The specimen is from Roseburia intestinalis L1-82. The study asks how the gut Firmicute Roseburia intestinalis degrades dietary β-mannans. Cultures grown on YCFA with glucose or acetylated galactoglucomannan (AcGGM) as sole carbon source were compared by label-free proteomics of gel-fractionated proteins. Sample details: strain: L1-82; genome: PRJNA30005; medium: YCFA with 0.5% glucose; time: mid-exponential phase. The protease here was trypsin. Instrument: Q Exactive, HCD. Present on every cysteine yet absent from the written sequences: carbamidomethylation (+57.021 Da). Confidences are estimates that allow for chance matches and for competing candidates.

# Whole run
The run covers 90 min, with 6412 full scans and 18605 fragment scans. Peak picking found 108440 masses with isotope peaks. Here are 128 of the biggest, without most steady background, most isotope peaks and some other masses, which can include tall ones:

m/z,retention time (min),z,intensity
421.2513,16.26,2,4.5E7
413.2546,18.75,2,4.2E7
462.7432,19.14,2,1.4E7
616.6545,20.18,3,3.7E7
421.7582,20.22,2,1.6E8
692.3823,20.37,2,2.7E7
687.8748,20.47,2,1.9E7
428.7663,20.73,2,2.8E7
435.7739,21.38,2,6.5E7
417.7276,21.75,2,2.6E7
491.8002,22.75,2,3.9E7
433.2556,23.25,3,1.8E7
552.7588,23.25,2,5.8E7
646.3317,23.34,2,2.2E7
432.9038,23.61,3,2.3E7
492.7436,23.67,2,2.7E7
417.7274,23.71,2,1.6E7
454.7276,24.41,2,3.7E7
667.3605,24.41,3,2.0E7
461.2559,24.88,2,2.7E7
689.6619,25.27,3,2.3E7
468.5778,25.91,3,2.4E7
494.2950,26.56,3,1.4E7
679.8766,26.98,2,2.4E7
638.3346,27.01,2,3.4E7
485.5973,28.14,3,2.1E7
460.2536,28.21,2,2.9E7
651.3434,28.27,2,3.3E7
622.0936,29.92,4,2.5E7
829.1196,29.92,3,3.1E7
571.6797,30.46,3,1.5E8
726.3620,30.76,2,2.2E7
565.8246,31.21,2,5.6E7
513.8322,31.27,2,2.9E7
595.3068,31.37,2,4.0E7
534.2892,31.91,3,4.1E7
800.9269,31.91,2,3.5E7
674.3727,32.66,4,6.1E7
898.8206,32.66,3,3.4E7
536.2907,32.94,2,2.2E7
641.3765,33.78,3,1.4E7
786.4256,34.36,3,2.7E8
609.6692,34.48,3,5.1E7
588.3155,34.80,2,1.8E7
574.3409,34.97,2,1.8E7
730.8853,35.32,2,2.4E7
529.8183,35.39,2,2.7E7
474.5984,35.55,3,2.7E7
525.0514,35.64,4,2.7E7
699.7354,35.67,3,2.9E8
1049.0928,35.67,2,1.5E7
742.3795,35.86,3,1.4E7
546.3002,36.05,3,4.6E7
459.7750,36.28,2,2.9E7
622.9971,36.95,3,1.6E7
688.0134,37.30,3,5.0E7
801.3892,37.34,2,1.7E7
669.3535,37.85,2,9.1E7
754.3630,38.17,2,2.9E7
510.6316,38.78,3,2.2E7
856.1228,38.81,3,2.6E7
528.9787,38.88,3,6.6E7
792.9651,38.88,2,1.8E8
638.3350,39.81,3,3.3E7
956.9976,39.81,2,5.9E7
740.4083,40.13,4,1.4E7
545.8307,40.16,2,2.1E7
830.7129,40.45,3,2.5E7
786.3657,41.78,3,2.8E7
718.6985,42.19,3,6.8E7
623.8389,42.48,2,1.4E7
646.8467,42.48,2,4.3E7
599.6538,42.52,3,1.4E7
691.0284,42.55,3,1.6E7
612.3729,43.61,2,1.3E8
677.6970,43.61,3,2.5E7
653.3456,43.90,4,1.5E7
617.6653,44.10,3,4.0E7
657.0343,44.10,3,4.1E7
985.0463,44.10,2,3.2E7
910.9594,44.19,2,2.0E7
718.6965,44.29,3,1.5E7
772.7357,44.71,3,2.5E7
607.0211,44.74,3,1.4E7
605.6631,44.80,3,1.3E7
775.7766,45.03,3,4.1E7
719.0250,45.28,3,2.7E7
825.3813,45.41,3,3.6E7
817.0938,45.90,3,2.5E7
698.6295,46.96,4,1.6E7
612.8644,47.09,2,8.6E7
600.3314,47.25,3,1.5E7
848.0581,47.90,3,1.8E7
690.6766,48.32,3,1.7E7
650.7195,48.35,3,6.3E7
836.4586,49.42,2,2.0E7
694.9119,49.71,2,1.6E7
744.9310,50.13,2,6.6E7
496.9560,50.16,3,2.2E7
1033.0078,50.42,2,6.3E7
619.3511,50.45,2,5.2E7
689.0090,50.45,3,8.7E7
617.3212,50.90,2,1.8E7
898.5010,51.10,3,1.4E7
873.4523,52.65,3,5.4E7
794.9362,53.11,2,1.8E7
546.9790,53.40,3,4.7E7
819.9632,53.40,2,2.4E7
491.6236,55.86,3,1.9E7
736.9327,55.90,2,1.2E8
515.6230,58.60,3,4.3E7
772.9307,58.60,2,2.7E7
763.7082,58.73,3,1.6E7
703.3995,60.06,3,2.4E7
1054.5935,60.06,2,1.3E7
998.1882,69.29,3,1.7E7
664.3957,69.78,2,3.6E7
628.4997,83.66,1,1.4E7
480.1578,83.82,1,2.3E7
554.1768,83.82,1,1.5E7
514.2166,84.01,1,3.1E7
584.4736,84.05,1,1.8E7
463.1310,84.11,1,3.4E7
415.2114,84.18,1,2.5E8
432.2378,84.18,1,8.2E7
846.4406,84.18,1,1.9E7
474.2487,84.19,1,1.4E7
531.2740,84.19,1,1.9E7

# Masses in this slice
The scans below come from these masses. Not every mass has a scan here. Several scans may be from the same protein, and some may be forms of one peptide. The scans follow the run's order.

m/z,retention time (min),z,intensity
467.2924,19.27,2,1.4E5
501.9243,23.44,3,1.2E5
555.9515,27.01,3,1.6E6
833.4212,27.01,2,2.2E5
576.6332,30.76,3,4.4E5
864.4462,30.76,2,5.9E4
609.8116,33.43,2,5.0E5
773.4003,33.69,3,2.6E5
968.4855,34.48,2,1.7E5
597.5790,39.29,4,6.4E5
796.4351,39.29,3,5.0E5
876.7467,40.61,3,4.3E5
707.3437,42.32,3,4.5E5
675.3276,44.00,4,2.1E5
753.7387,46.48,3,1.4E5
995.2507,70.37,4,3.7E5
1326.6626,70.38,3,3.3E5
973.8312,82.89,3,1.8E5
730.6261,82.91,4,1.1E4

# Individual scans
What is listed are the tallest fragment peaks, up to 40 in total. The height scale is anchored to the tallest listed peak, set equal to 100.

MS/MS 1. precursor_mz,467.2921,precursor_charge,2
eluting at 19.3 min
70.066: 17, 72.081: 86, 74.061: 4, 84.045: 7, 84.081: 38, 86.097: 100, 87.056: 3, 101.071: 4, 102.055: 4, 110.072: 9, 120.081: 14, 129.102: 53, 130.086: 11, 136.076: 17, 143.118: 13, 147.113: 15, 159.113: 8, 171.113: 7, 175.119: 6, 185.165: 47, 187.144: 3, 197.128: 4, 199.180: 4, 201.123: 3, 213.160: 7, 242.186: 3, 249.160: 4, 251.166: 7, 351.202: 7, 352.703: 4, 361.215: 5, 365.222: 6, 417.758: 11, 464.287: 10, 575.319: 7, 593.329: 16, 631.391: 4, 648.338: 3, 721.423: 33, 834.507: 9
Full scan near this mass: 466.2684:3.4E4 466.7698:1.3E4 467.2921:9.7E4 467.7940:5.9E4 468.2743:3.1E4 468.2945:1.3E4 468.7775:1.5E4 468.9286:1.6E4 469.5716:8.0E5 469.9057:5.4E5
Matches:
- VLKELGFK	0.99
Identified fragments:
y1 147.113
y3 351.202
y4 464.287
y5 593.329
y6 721.423
y6 2+ 361.215
y7 834.507
y7 2+ 417.758
b2 213.160
y1-H2O 129.102
y1-NH3 130.086
y5-H2O 575.319
y6-NH3 2+ 352.703
a2 185.165
int. LG-CO 143.118
int. LG 171.113
int. LK 242.186
imm V 72.081
imm E-H2O 84.045
imm K-NH3 84.081
imm L/I 86.097
imm E 102.055
imm F 120.081

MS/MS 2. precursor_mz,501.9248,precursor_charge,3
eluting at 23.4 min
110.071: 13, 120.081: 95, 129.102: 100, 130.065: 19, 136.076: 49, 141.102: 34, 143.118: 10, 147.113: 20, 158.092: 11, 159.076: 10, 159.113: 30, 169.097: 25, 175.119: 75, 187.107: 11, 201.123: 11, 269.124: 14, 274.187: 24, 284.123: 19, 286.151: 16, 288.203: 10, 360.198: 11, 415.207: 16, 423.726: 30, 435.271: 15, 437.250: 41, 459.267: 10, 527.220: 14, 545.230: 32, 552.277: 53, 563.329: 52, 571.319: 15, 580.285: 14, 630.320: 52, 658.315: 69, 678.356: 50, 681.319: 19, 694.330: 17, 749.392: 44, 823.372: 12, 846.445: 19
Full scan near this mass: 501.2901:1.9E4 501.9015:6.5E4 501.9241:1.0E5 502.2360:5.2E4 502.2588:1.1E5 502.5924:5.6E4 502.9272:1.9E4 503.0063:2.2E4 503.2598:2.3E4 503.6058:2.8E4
Matches:
- ERDGSLPADGAFIR	0.99
Identified fragments:
y1 175.119
y2 288.203
y3 435.271
y5 563.329
y6 678.356
y7 749.392
y8 846.445
y8 2+ 423.726
b2 286.151
b5 545.230
b6 658.315
y1-NH3 158.092
b2-NH3 269.124
b5-H2O 527.220
a6 630.320
int. PA-CO 141.102
int. PA 169.097
int. SL 201.123
int. PAD 284.123
imm F 120.081

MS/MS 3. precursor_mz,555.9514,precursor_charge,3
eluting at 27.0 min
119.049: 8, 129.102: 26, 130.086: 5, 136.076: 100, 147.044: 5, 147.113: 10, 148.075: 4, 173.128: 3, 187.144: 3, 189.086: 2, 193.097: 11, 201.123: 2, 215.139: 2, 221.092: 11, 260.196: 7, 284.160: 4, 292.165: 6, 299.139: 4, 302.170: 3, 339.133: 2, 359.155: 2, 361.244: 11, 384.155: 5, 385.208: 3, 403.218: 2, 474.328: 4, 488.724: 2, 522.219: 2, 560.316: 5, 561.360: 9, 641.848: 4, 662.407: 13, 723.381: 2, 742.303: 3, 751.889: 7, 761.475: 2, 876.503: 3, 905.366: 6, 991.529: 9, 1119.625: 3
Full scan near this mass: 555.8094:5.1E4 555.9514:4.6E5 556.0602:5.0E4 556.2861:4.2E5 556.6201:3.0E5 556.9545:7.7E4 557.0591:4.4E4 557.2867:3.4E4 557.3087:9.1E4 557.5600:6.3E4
Matches:
- YGYYKDDVTSITLK	0.99
Identified fragments:
y1 147.113
y2 260.196
y3 361.244
y4 474.328
y5 561.360
y6 662.407
y7 761.475
y8 876.503
y9 991.529
y10 1119.625
y10 2+ 560.316
y11 2+ 641.848
y12 2+ 723.381
y13 2+ 751.889
b2 221.092
b3 384.155
b7 905.366
y1-H2O 129.102
y1-NH3 130.086
a2 193.097
int. VT-CO 173.128
int. IT-CO 187.144
int. TS 189.086
int. VT 201.123
int. IT 215.139
int. TSI-H2O 284.160
int. YK 292.165
int. TSI 302.170
int. KDD 359.155
int. TSIT 403.218
int. YKDD 522.219
imm Y 136.076

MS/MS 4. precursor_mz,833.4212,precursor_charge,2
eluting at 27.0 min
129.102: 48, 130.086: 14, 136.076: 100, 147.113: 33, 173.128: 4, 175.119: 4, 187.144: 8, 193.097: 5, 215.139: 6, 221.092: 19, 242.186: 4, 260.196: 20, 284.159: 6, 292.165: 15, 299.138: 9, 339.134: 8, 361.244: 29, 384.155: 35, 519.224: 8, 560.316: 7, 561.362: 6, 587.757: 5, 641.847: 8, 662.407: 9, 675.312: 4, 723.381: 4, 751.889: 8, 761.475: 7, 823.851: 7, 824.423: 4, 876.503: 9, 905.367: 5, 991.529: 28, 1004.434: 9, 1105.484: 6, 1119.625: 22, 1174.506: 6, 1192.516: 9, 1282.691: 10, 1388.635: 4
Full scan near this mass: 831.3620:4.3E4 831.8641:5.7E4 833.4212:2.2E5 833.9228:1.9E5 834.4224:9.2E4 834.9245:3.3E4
Same neutral mass as scan 3, at another charge and at about the same time. The peaks in common include scan 3's y7, y8, y9, y10, y10 2+, y11 2+, y12 2+ and y13 2+.
Matches:
- YGYYKDDVTSITLK	0.99
Identified fragments:
y1 147.113
y2 260.196
y3 361.244
y5 561.362
y6 662.407
y7 761.475
y8 876.503
y9 991.529
y10 1119.625
y10 2+ 560.316
y11 1282.691
y11 2+ 641.847
y12 2+ 723.381
y13 2+ 751.889
b2 221.092
b3 384.155
b5 675.312
b7 905.367
b8 1004.434
b9 1105.484
b10 1192.516
y1-H2O 129.102
y1-NH3 130.086
y2-H2O 242.186
b10-H2O 1174.506
b10-H2O 2+ 587.757
b12-H2O 1388.635
a2 193.097
p-H2O 2+ 824.423
int. IT-CO 187.144
int. IT 215.139
int. YK 292.165
imm Y 136.076

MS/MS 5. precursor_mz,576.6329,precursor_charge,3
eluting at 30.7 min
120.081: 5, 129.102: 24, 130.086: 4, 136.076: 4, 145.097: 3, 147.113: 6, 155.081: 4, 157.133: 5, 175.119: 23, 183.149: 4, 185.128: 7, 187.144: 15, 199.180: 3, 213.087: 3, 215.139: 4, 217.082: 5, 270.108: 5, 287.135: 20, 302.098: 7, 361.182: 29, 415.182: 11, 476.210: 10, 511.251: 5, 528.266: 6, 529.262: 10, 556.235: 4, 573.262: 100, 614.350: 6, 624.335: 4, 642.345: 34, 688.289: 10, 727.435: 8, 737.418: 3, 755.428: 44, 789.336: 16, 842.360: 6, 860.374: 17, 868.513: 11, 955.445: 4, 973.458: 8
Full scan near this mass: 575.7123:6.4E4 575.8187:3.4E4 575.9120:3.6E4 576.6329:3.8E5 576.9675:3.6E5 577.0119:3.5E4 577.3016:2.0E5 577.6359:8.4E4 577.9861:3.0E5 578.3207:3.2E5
Matches:
- KVDADLILATDPDADR	0.99
Identified fragments:
y1 175.119
y3 361.182
y4 476.210
y5 573.262
y5 2+ 287.135
y6 688.289
y7 789.336
y8 860.374
y9 973.458
b5 529.262
b6 642.345
b7 755.428
b8 868.513
y5-NH3 556.235
y8-H2O 842.360
y9-H2O 955.445
b5-H2O 511.251
b6-H2O 624.335
b7-H2O 737.418
a6 614.350
a7 727.435
int. LA-CO 157.133
int. LA 185.128
int. DP 213.087
int. TD 217.082
int. DAD 302.098
int. DADL 415.182

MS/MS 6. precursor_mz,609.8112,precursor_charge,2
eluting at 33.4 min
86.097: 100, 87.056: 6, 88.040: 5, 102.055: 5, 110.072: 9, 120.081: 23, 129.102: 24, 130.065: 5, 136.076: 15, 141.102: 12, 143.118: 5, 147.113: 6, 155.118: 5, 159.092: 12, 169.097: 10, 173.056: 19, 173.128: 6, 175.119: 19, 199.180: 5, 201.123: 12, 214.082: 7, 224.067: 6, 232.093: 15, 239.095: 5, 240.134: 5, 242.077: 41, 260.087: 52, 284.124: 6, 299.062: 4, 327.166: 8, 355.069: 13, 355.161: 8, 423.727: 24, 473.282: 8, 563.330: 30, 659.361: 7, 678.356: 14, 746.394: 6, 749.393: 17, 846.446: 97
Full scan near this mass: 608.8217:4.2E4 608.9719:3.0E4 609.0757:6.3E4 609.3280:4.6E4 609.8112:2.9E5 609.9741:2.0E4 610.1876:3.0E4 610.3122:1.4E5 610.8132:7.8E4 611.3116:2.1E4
Relative to scan 2, this peptide measures about 285.14 Da lighter. Recurring here: that scan's y1, y5, y6, y7, y8 and y8 2+. Moved by the same mass: scan 2's b5 to 260.087 (b3 here).
Matches:
- DGSLPADGAFIR	0.99
Identified fragments:
y1 175.119
y5 563.330
y6 678.356
y7 749.393
y8 846.446
y8 2+ 423.727
b2 173.056
b3 260.087
b3-H2O 242.077
b4-H2O 355.161
a1 88.040
a3 232.093
int. PA-CO 141.102
int. PA 169.097
int. SL-CO 173.128
int. SL 201.123
int. PAD 284.124
imm L/I 86.097
imm F 120.081

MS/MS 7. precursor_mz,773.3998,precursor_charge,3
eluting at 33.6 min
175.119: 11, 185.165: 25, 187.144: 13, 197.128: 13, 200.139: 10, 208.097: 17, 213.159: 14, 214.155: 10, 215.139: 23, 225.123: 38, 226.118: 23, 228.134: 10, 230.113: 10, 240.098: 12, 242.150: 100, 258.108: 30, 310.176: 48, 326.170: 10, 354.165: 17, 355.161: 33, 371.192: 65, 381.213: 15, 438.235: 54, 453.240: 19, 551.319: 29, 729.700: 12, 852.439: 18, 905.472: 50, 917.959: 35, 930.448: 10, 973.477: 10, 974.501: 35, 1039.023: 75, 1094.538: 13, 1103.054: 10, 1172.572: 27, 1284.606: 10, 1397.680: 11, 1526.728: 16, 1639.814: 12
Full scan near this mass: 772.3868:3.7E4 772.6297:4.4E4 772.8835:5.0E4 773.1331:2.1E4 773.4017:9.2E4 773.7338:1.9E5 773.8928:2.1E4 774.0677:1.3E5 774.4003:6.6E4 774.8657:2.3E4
Matches:
- IQEIMNTLRDQAPQEIGAYK	0.99
Identified fragments:
y2 310.176
y3 381.213
y4 438.235
y5 551.319
y8 905.472
y8 2+ 453.240
y15 2+ 852.439
y16 2+ 917.959
y17 2+ 974.501
y18 2+ 1039.023
y19 2+ 1103.054
b2 242.150
b3 371.192
y19-NH3 2+ 1094.538
b2-NH3 225.123
b3-NH3 354.165
a2 214.155
int. TL-CO 187.144
int. TL-H2O 197.128
int. TL 215.139
int. PQ 226.118
int. QE-CO 230.113
int. QE-H2O 240.098
int. QE 258.108
int. PQE 355.161

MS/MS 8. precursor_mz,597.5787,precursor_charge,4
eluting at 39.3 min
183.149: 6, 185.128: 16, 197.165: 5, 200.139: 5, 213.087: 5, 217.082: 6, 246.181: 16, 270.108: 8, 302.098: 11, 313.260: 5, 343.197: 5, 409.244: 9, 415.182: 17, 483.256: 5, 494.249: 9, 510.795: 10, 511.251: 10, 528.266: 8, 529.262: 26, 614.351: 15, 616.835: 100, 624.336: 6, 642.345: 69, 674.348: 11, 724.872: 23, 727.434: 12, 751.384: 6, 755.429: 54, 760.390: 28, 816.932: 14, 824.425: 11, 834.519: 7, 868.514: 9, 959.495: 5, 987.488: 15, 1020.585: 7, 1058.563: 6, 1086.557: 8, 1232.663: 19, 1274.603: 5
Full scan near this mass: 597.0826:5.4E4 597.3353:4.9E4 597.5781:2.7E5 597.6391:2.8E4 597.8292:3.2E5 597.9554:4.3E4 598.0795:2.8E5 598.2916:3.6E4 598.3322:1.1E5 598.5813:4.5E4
Compared with scan 5, the neutral mass is about 659.41 Da heavier. The peaks in common include scan 5's b5, b6, b7 and b8. Moved by the same mass, divided by the ion's charge: scan 5's y1 to 834.519 (y7 here), y3 to 1020.585 (y9 here), y5 to 1232.663 (y11 here), y5 2+ to 616.835 (y11 2+ here).
Matches:
- KVDADLILATDPDADRLGVYVK	0.99
Identified fragments:
y2 246.181
y3 409.244
y7 834.519
y9 1020.585
y9 2+ 510.795
y11 1232.663
y11 2+ 616.835
y12 2+ 674.348
y13 2+ 724.872
y14 2+ 760.390
y15 2+ 816.932
b3 343.197
b5 529.262
b6 642.345
b7 755.429
b8 868.514
y14-H2O 2+ 751.384
b5-H2O 511.251
b6-H2O 624.336
a6 614.351
a7 727.434
int. LA 185.128
int. DP 213.087
int. TD 217.082
int. DAD 302.098
int. DADL 415.182

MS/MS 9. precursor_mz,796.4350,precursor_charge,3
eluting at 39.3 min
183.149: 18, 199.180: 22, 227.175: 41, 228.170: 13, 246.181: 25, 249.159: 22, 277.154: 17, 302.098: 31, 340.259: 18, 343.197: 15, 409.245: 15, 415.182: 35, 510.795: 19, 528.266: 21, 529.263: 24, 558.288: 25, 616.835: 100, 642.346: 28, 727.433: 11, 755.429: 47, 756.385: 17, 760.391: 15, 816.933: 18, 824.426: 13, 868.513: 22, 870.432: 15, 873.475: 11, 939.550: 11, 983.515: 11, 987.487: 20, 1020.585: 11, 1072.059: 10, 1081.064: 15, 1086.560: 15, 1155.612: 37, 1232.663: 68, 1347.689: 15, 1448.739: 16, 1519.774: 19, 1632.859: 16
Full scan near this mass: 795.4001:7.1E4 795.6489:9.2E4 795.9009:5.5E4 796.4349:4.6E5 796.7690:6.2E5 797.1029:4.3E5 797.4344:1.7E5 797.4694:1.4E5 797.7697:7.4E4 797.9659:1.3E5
Same neutral mass as scan 8, at another charge and at about the same time. Recurring here: that scan's y2, y3, y9, y9 2+, y11, y11 2+, y14 2+ and y15 2+.
Matches:
- KVDADLILATDPDADRLGVYVK	0.99
Identified fragments:
y2 246.181
y3 409.245
y9 1020.585
y9 2+ 510.795
y11 1232.663
y11 2+ 616.835
y12 1347.689
y13 1448.739
y14 1519.774
y14 2+ 760.391
y15 1632.859
y15 2+ 816.933
y16 2+ 873.475
b2 228.170
b3 343.197
b5 529.263
b6 642.346
b7 755.429
b8 868.513
b9 939.550
y20-NH3 2+ 1072.059
a7 727.433
int. LI-CO 199.180
int. LI 227.175
int. DAD 302.098
int. LIL 340.259
int. DADL 415.182

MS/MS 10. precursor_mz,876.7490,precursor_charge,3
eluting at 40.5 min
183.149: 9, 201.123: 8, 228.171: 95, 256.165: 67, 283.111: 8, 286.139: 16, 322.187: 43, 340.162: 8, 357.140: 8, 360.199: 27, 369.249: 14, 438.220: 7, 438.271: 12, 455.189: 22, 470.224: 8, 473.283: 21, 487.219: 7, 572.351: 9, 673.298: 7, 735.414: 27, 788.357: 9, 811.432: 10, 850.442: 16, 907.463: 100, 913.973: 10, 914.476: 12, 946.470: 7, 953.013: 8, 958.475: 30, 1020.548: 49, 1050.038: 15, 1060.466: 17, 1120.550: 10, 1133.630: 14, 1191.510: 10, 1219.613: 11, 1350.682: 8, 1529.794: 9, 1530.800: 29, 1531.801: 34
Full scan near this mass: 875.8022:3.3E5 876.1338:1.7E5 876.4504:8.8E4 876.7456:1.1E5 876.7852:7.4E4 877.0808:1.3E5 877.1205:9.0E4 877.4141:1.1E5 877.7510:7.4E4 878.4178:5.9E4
Matches:
- TGEYHSLTGNMSGCLIGDYVIGQR	0.99
Identified fragments:
y3 360.199
y4 473.283
y5 572.351
y6 735.414
y7 850.442
y8 907.463
y9 1020.548
y10 1133.630
y12 1350.682
b7 788.357
b10 1060.466
b11 1191.510
int. IGD 286.139

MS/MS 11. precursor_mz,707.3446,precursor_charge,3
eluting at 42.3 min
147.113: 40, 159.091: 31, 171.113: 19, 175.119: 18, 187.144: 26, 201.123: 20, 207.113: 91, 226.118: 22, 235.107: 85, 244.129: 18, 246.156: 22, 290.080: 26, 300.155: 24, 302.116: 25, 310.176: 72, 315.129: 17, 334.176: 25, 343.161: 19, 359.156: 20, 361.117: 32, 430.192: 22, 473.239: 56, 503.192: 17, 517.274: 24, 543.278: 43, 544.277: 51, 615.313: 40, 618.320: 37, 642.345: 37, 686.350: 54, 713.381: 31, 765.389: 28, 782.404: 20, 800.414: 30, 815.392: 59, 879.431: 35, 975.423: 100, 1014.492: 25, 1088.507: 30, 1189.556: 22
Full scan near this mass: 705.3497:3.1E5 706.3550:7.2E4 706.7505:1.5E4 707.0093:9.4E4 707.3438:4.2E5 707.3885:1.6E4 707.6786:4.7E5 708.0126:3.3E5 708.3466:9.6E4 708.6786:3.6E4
Matches:
- DKDAIVASMTLCEAAAYYK	0.99
Identified fragments:
y1 147.113
y2 310.176
y3 473.239
y4 544.277
y5 615.313
y6 686.350
y7 815.392
y8 975.423
y9 1088.507
y10 1189.556
b2 244.129
b3 359.156
b4 430.192
b5 543.278
b6 642.345
b7 713.381
b8 800.414
b2-H2O 226.118
b8-H2O 782.404
b10-H2O 1014.492
int. VA 171.113
int. AY-CO 207.113
int. AY 235.107
int. CE 290.080
int. DAI 300.155
int. EAAA 343.161
int. CEA 361.117

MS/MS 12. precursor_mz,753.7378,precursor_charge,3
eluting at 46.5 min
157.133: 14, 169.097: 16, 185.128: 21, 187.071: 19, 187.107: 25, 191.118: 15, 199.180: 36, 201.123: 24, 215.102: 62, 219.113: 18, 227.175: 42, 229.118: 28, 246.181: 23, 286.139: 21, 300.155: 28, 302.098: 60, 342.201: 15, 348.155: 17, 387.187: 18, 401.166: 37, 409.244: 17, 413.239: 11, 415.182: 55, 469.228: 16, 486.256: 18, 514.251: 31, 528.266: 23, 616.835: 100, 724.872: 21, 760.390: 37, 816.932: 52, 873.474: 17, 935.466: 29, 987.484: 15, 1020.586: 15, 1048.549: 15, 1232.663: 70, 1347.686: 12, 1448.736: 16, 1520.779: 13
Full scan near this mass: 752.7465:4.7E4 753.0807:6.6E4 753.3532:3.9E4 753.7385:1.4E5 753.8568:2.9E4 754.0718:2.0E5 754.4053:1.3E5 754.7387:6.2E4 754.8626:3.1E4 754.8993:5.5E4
Compared with scan 9, the neutral mass is about 128.09 Da lighter. The peaks in common include scan 9's y9, y11, y11 2+, y12, y13, y14 2+, y15 2+ and y16 2+. Shifted by that mass: scan 9's b3 to 215.102 (b2 here), b5 to 401.166 (b4 here), b6 to 514.251 (b5 here).
Matches:
- VDADLILATDPDADRLGVYVK	0.99
Identified fragments:
y2 246.181
y3 409.244
y9 1020.586
y11 1232.663
y11 2+ 616.835
y12 1347.686
y13 1448.736
y13 2+ 724.872
y14 2+ 760.390
y15 2+ 816.932
y16 2+ 873.474
b2 215.102
b3 286.139
b4 401.166
b5 514.251
a2 187.107
a5 486.256
int. LA-CO 157.133
int. LA 185.128
int. DA 187.071
int. LI-CO 199.180
int. DL-CO 201.123
int. LI 227.175
int. DL 229.118
int. ADL 300.155
int. DAD 302.098
int. DLI 342.201
int. ADLI 413.239
int. DADL 415.182

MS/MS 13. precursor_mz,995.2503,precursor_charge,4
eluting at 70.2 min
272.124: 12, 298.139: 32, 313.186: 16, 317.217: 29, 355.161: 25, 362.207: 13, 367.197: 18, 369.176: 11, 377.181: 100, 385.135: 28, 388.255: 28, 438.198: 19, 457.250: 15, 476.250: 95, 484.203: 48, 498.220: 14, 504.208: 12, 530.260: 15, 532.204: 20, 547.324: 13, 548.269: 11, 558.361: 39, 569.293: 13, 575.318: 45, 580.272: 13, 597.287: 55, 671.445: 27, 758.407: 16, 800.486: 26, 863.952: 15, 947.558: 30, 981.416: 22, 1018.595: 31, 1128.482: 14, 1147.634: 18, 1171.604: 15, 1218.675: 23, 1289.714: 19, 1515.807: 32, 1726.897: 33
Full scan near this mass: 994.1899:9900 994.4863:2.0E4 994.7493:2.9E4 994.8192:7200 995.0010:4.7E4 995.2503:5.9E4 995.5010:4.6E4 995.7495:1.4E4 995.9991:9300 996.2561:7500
Matches:
- NVYVVPEQELPDGDFPTVSYPNPEAAEAFELGLALGK selected as M+2	0.90
Identified fragments:
y3 317.217
y4 388.255
y6 558.361
y7 671.445
y8 800.486
y9 947.558
y10 1018.595
y11 1147.634
y12 1218.675
y13 1289.714
y15 1515.807
y15 2+ 758.407
y17 1726.897
y17 2+ 863.952
b3 377.181
b4 476.250
b5 575.318
b10 1171.604
a5 547.324
int. EAA 272.124
int. PEA 298.139
int. PEQ 355.161
int. VYV 362.207
int. PEAA 369.176
int. PDGD 385.135
int. PNPE 438.198
int. PEQE 484.203
int. PEAAE 498.220
int. PDGDF 532.204
int. PTVSY 548.269
int. PNPEAA 580.272
int. PEQEL 597.287

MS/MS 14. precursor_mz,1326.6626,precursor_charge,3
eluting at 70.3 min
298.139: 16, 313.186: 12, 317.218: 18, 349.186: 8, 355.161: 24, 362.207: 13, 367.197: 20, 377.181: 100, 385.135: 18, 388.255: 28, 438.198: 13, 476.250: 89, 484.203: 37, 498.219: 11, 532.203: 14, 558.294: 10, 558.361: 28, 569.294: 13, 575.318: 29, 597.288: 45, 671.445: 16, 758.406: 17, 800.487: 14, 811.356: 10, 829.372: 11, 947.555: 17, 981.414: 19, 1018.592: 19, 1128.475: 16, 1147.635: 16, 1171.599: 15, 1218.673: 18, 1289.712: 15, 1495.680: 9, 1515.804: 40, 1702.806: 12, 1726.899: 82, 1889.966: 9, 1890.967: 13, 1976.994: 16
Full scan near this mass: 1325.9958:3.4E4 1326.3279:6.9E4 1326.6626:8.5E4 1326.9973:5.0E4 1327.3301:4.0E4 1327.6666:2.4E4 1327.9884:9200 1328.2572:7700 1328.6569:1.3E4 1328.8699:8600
Matches:
- NVYVVPEQELPDGDFPTVSYPNPEAAEAFELGLALGK selected as M+2	0.99
Identified fragments:
y3 317.218
y4 388.255
y6 558.361
y7 671.445
y8 800.487
y9 947.555
y10 1018.592
y11 1147.635
y12 1218.673
y13 1289.712
y15 1515.804
y15 2+ 758.406
y17 1726.899
y18 1889.966
y19 1976.994
b3 377.181
b4 476.250
b5 575.318
b10 1171.599
b15 1702.806
b5-NH3 558.294
a3 349.186
int. PEA 298.139
int. PEQ 355.161
int. VYV 362.207
int. PDGD 385.135
int. PNPE 438.198
int. PEQE 484.203
int. PEAAE 498.219
int. PDGDF 532.203
int. PEQEL 597.288
y18 isotope 1890.967

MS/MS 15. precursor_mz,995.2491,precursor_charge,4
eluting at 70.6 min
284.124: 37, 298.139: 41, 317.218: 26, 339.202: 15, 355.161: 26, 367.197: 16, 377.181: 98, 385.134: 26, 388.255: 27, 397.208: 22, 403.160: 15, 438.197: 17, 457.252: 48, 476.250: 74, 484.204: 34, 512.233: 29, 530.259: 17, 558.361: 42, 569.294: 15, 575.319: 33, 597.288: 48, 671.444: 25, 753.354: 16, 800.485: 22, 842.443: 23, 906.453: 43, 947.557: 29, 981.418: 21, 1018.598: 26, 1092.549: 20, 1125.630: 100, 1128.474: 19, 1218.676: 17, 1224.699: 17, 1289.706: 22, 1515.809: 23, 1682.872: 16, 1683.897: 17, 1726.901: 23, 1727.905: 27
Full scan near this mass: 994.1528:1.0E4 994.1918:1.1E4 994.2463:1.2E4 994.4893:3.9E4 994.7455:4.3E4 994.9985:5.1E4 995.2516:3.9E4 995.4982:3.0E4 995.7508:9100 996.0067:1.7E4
Matches:
- NVYVVPEQELPDGDFPTVSYPNPEAAEAFELGLALGK selected as M+2	0.85
Identified fragments:
y3 317.218
y4 388.255
y6 558.361
y7 671.444
y8 800.485
y9 947.557
y10 1018.598
y12 1218.676
y13 1289.706
y15 1515.809
y17 1726.901
b3 377.181
b4 476.250
b5 575.319
int. PEA 298.139
int. PEQ 355.161
int. PDGD 385.134
int. PNPE 438.197
int. PEQE 484.204
int. PEQEL 597.288
y17 isotope 1727.905

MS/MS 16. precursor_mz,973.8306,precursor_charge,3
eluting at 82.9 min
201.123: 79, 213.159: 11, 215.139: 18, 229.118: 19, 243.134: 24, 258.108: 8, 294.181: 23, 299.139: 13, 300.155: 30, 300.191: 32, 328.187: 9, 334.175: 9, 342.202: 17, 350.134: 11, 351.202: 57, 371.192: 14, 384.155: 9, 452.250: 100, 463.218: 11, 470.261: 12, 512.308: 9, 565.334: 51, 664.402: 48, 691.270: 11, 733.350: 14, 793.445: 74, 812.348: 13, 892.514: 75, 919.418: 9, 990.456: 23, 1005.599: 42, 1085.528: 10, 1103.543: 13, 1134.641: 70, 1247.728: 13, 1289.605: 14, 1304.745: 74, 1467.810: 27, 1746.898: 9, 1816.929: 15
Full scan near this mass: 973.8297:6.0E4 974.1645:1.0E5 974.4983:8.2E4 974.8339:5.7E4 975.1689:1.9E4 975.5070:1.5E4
Matches:
- SIVSTNMADAIADYYGIELVEVLTGFK	0.99
Identified fragments:
y2 294.181
y3 351.202
y4 452.250
y5 565.334
y6 664.402
y7 793.445
y8 892.514
y9 1005.599
y10 1134.641
y11 1247.728
y12 1304.745
y13 1467.810
y16 1816.929
b2 201.123
b3 300.191
b7 733.350
b9 919.418
b10 990.456
b11 1103.543
b13 1289.605
y3-NH3 334.175
b5-H2O 470.261
b11-H2O 1085.528
int. IV 213.159
int. LT 215.139
int. VE 229.118
int. IE 243.134
int. ADA 258.108
int. DAI 300.155
int. VEV 328.187
int. ELV 342.202
int. ADY 350.134
int. ADAI 371.192
int. YYG 384.155
int. IADY 463.218

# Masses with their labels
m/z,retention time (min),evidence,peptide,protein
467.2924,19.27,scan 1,VLKELGFK,Phosphoglucomutase (C7G8F2)
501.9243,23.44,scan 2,ERDGSLPADGAFIR,Phosphoglucomutase (C7G8F2)
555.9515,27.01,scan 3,YGYYKDDVTSITLK,Phosphoglucomutase (C7G8F2)
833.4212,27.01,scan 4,YGYYKDDVTSITLK,Phosphoglucomutase (C7G8F2)
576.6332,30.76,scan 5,KVDADLILATDPDADR,Phosphoglucomutase (C7G8F2)
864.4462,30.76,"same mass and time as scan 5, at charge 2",KVDADLILATDPDADR,Phosphoglucomutase (C7G8F2)
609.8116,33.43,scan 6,DGSLPADGAFIR,Phosphoglucomutase (C7G8F2)
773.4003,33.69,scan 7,IQEIMNTLRDQAPQEIGAYK,Phosphoglucomutase (C7G8F2)
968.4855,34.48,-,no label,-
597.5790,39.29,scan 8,KVDADLILATDPDADRLGVYVK,Phosphoglucomutase (C7G8F2)
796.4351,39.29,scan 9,KVDADLILATDPDADRLGVYVK,Phosphoglucomutase (C7G8F2)
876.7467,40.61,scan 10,TGEYHSLTGNMSGCLIGDYVIGQR,Phosphoglucomutase (C7G8F2)
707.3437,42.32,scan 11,DKDAIVASMTLCEAAAYYK,Phosphoglucomutase (C7G8F2)
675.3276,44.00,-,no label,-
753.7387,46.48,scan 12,VDADLILATDPDADRLGVYVK,Phosphoglucomutase (C7G8F2)
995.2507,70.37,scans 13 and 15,NVYVVPEQELPDGDFPTVSYPNPEAAEAFELGLALGK selected as M+2,Phosphoglucomutase (C7G8F2)
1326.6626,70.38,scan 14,NVYVVPEQELPDGDFPTVSYPNPEAAEAFELGLALGK selected as M+2,Phosphoglucomutase (C7G8F2)
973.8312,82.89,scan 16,SIVSTNMADAIADYYGIELVEVLTGFK,Phosphoglucomutase (C7G8F2)
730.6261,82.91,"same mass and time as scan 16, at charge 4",SIVSTNMADAIADYYGIELVEVLTGFK,Phosphoglucomutase (C7G8F2)

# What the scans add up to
- Scans 1, 2, 3, 4, 5, 6, 7, 8, 9, 10, 11, 12, 13, 14, 15 and 16: 12 peptides of Phosphoglucomutase (pgcA_2, C7G8F2). These scans cover residues 248-314, 318-341, 343-383, 418-436, 453-466 and 474-493 of its 578 residues.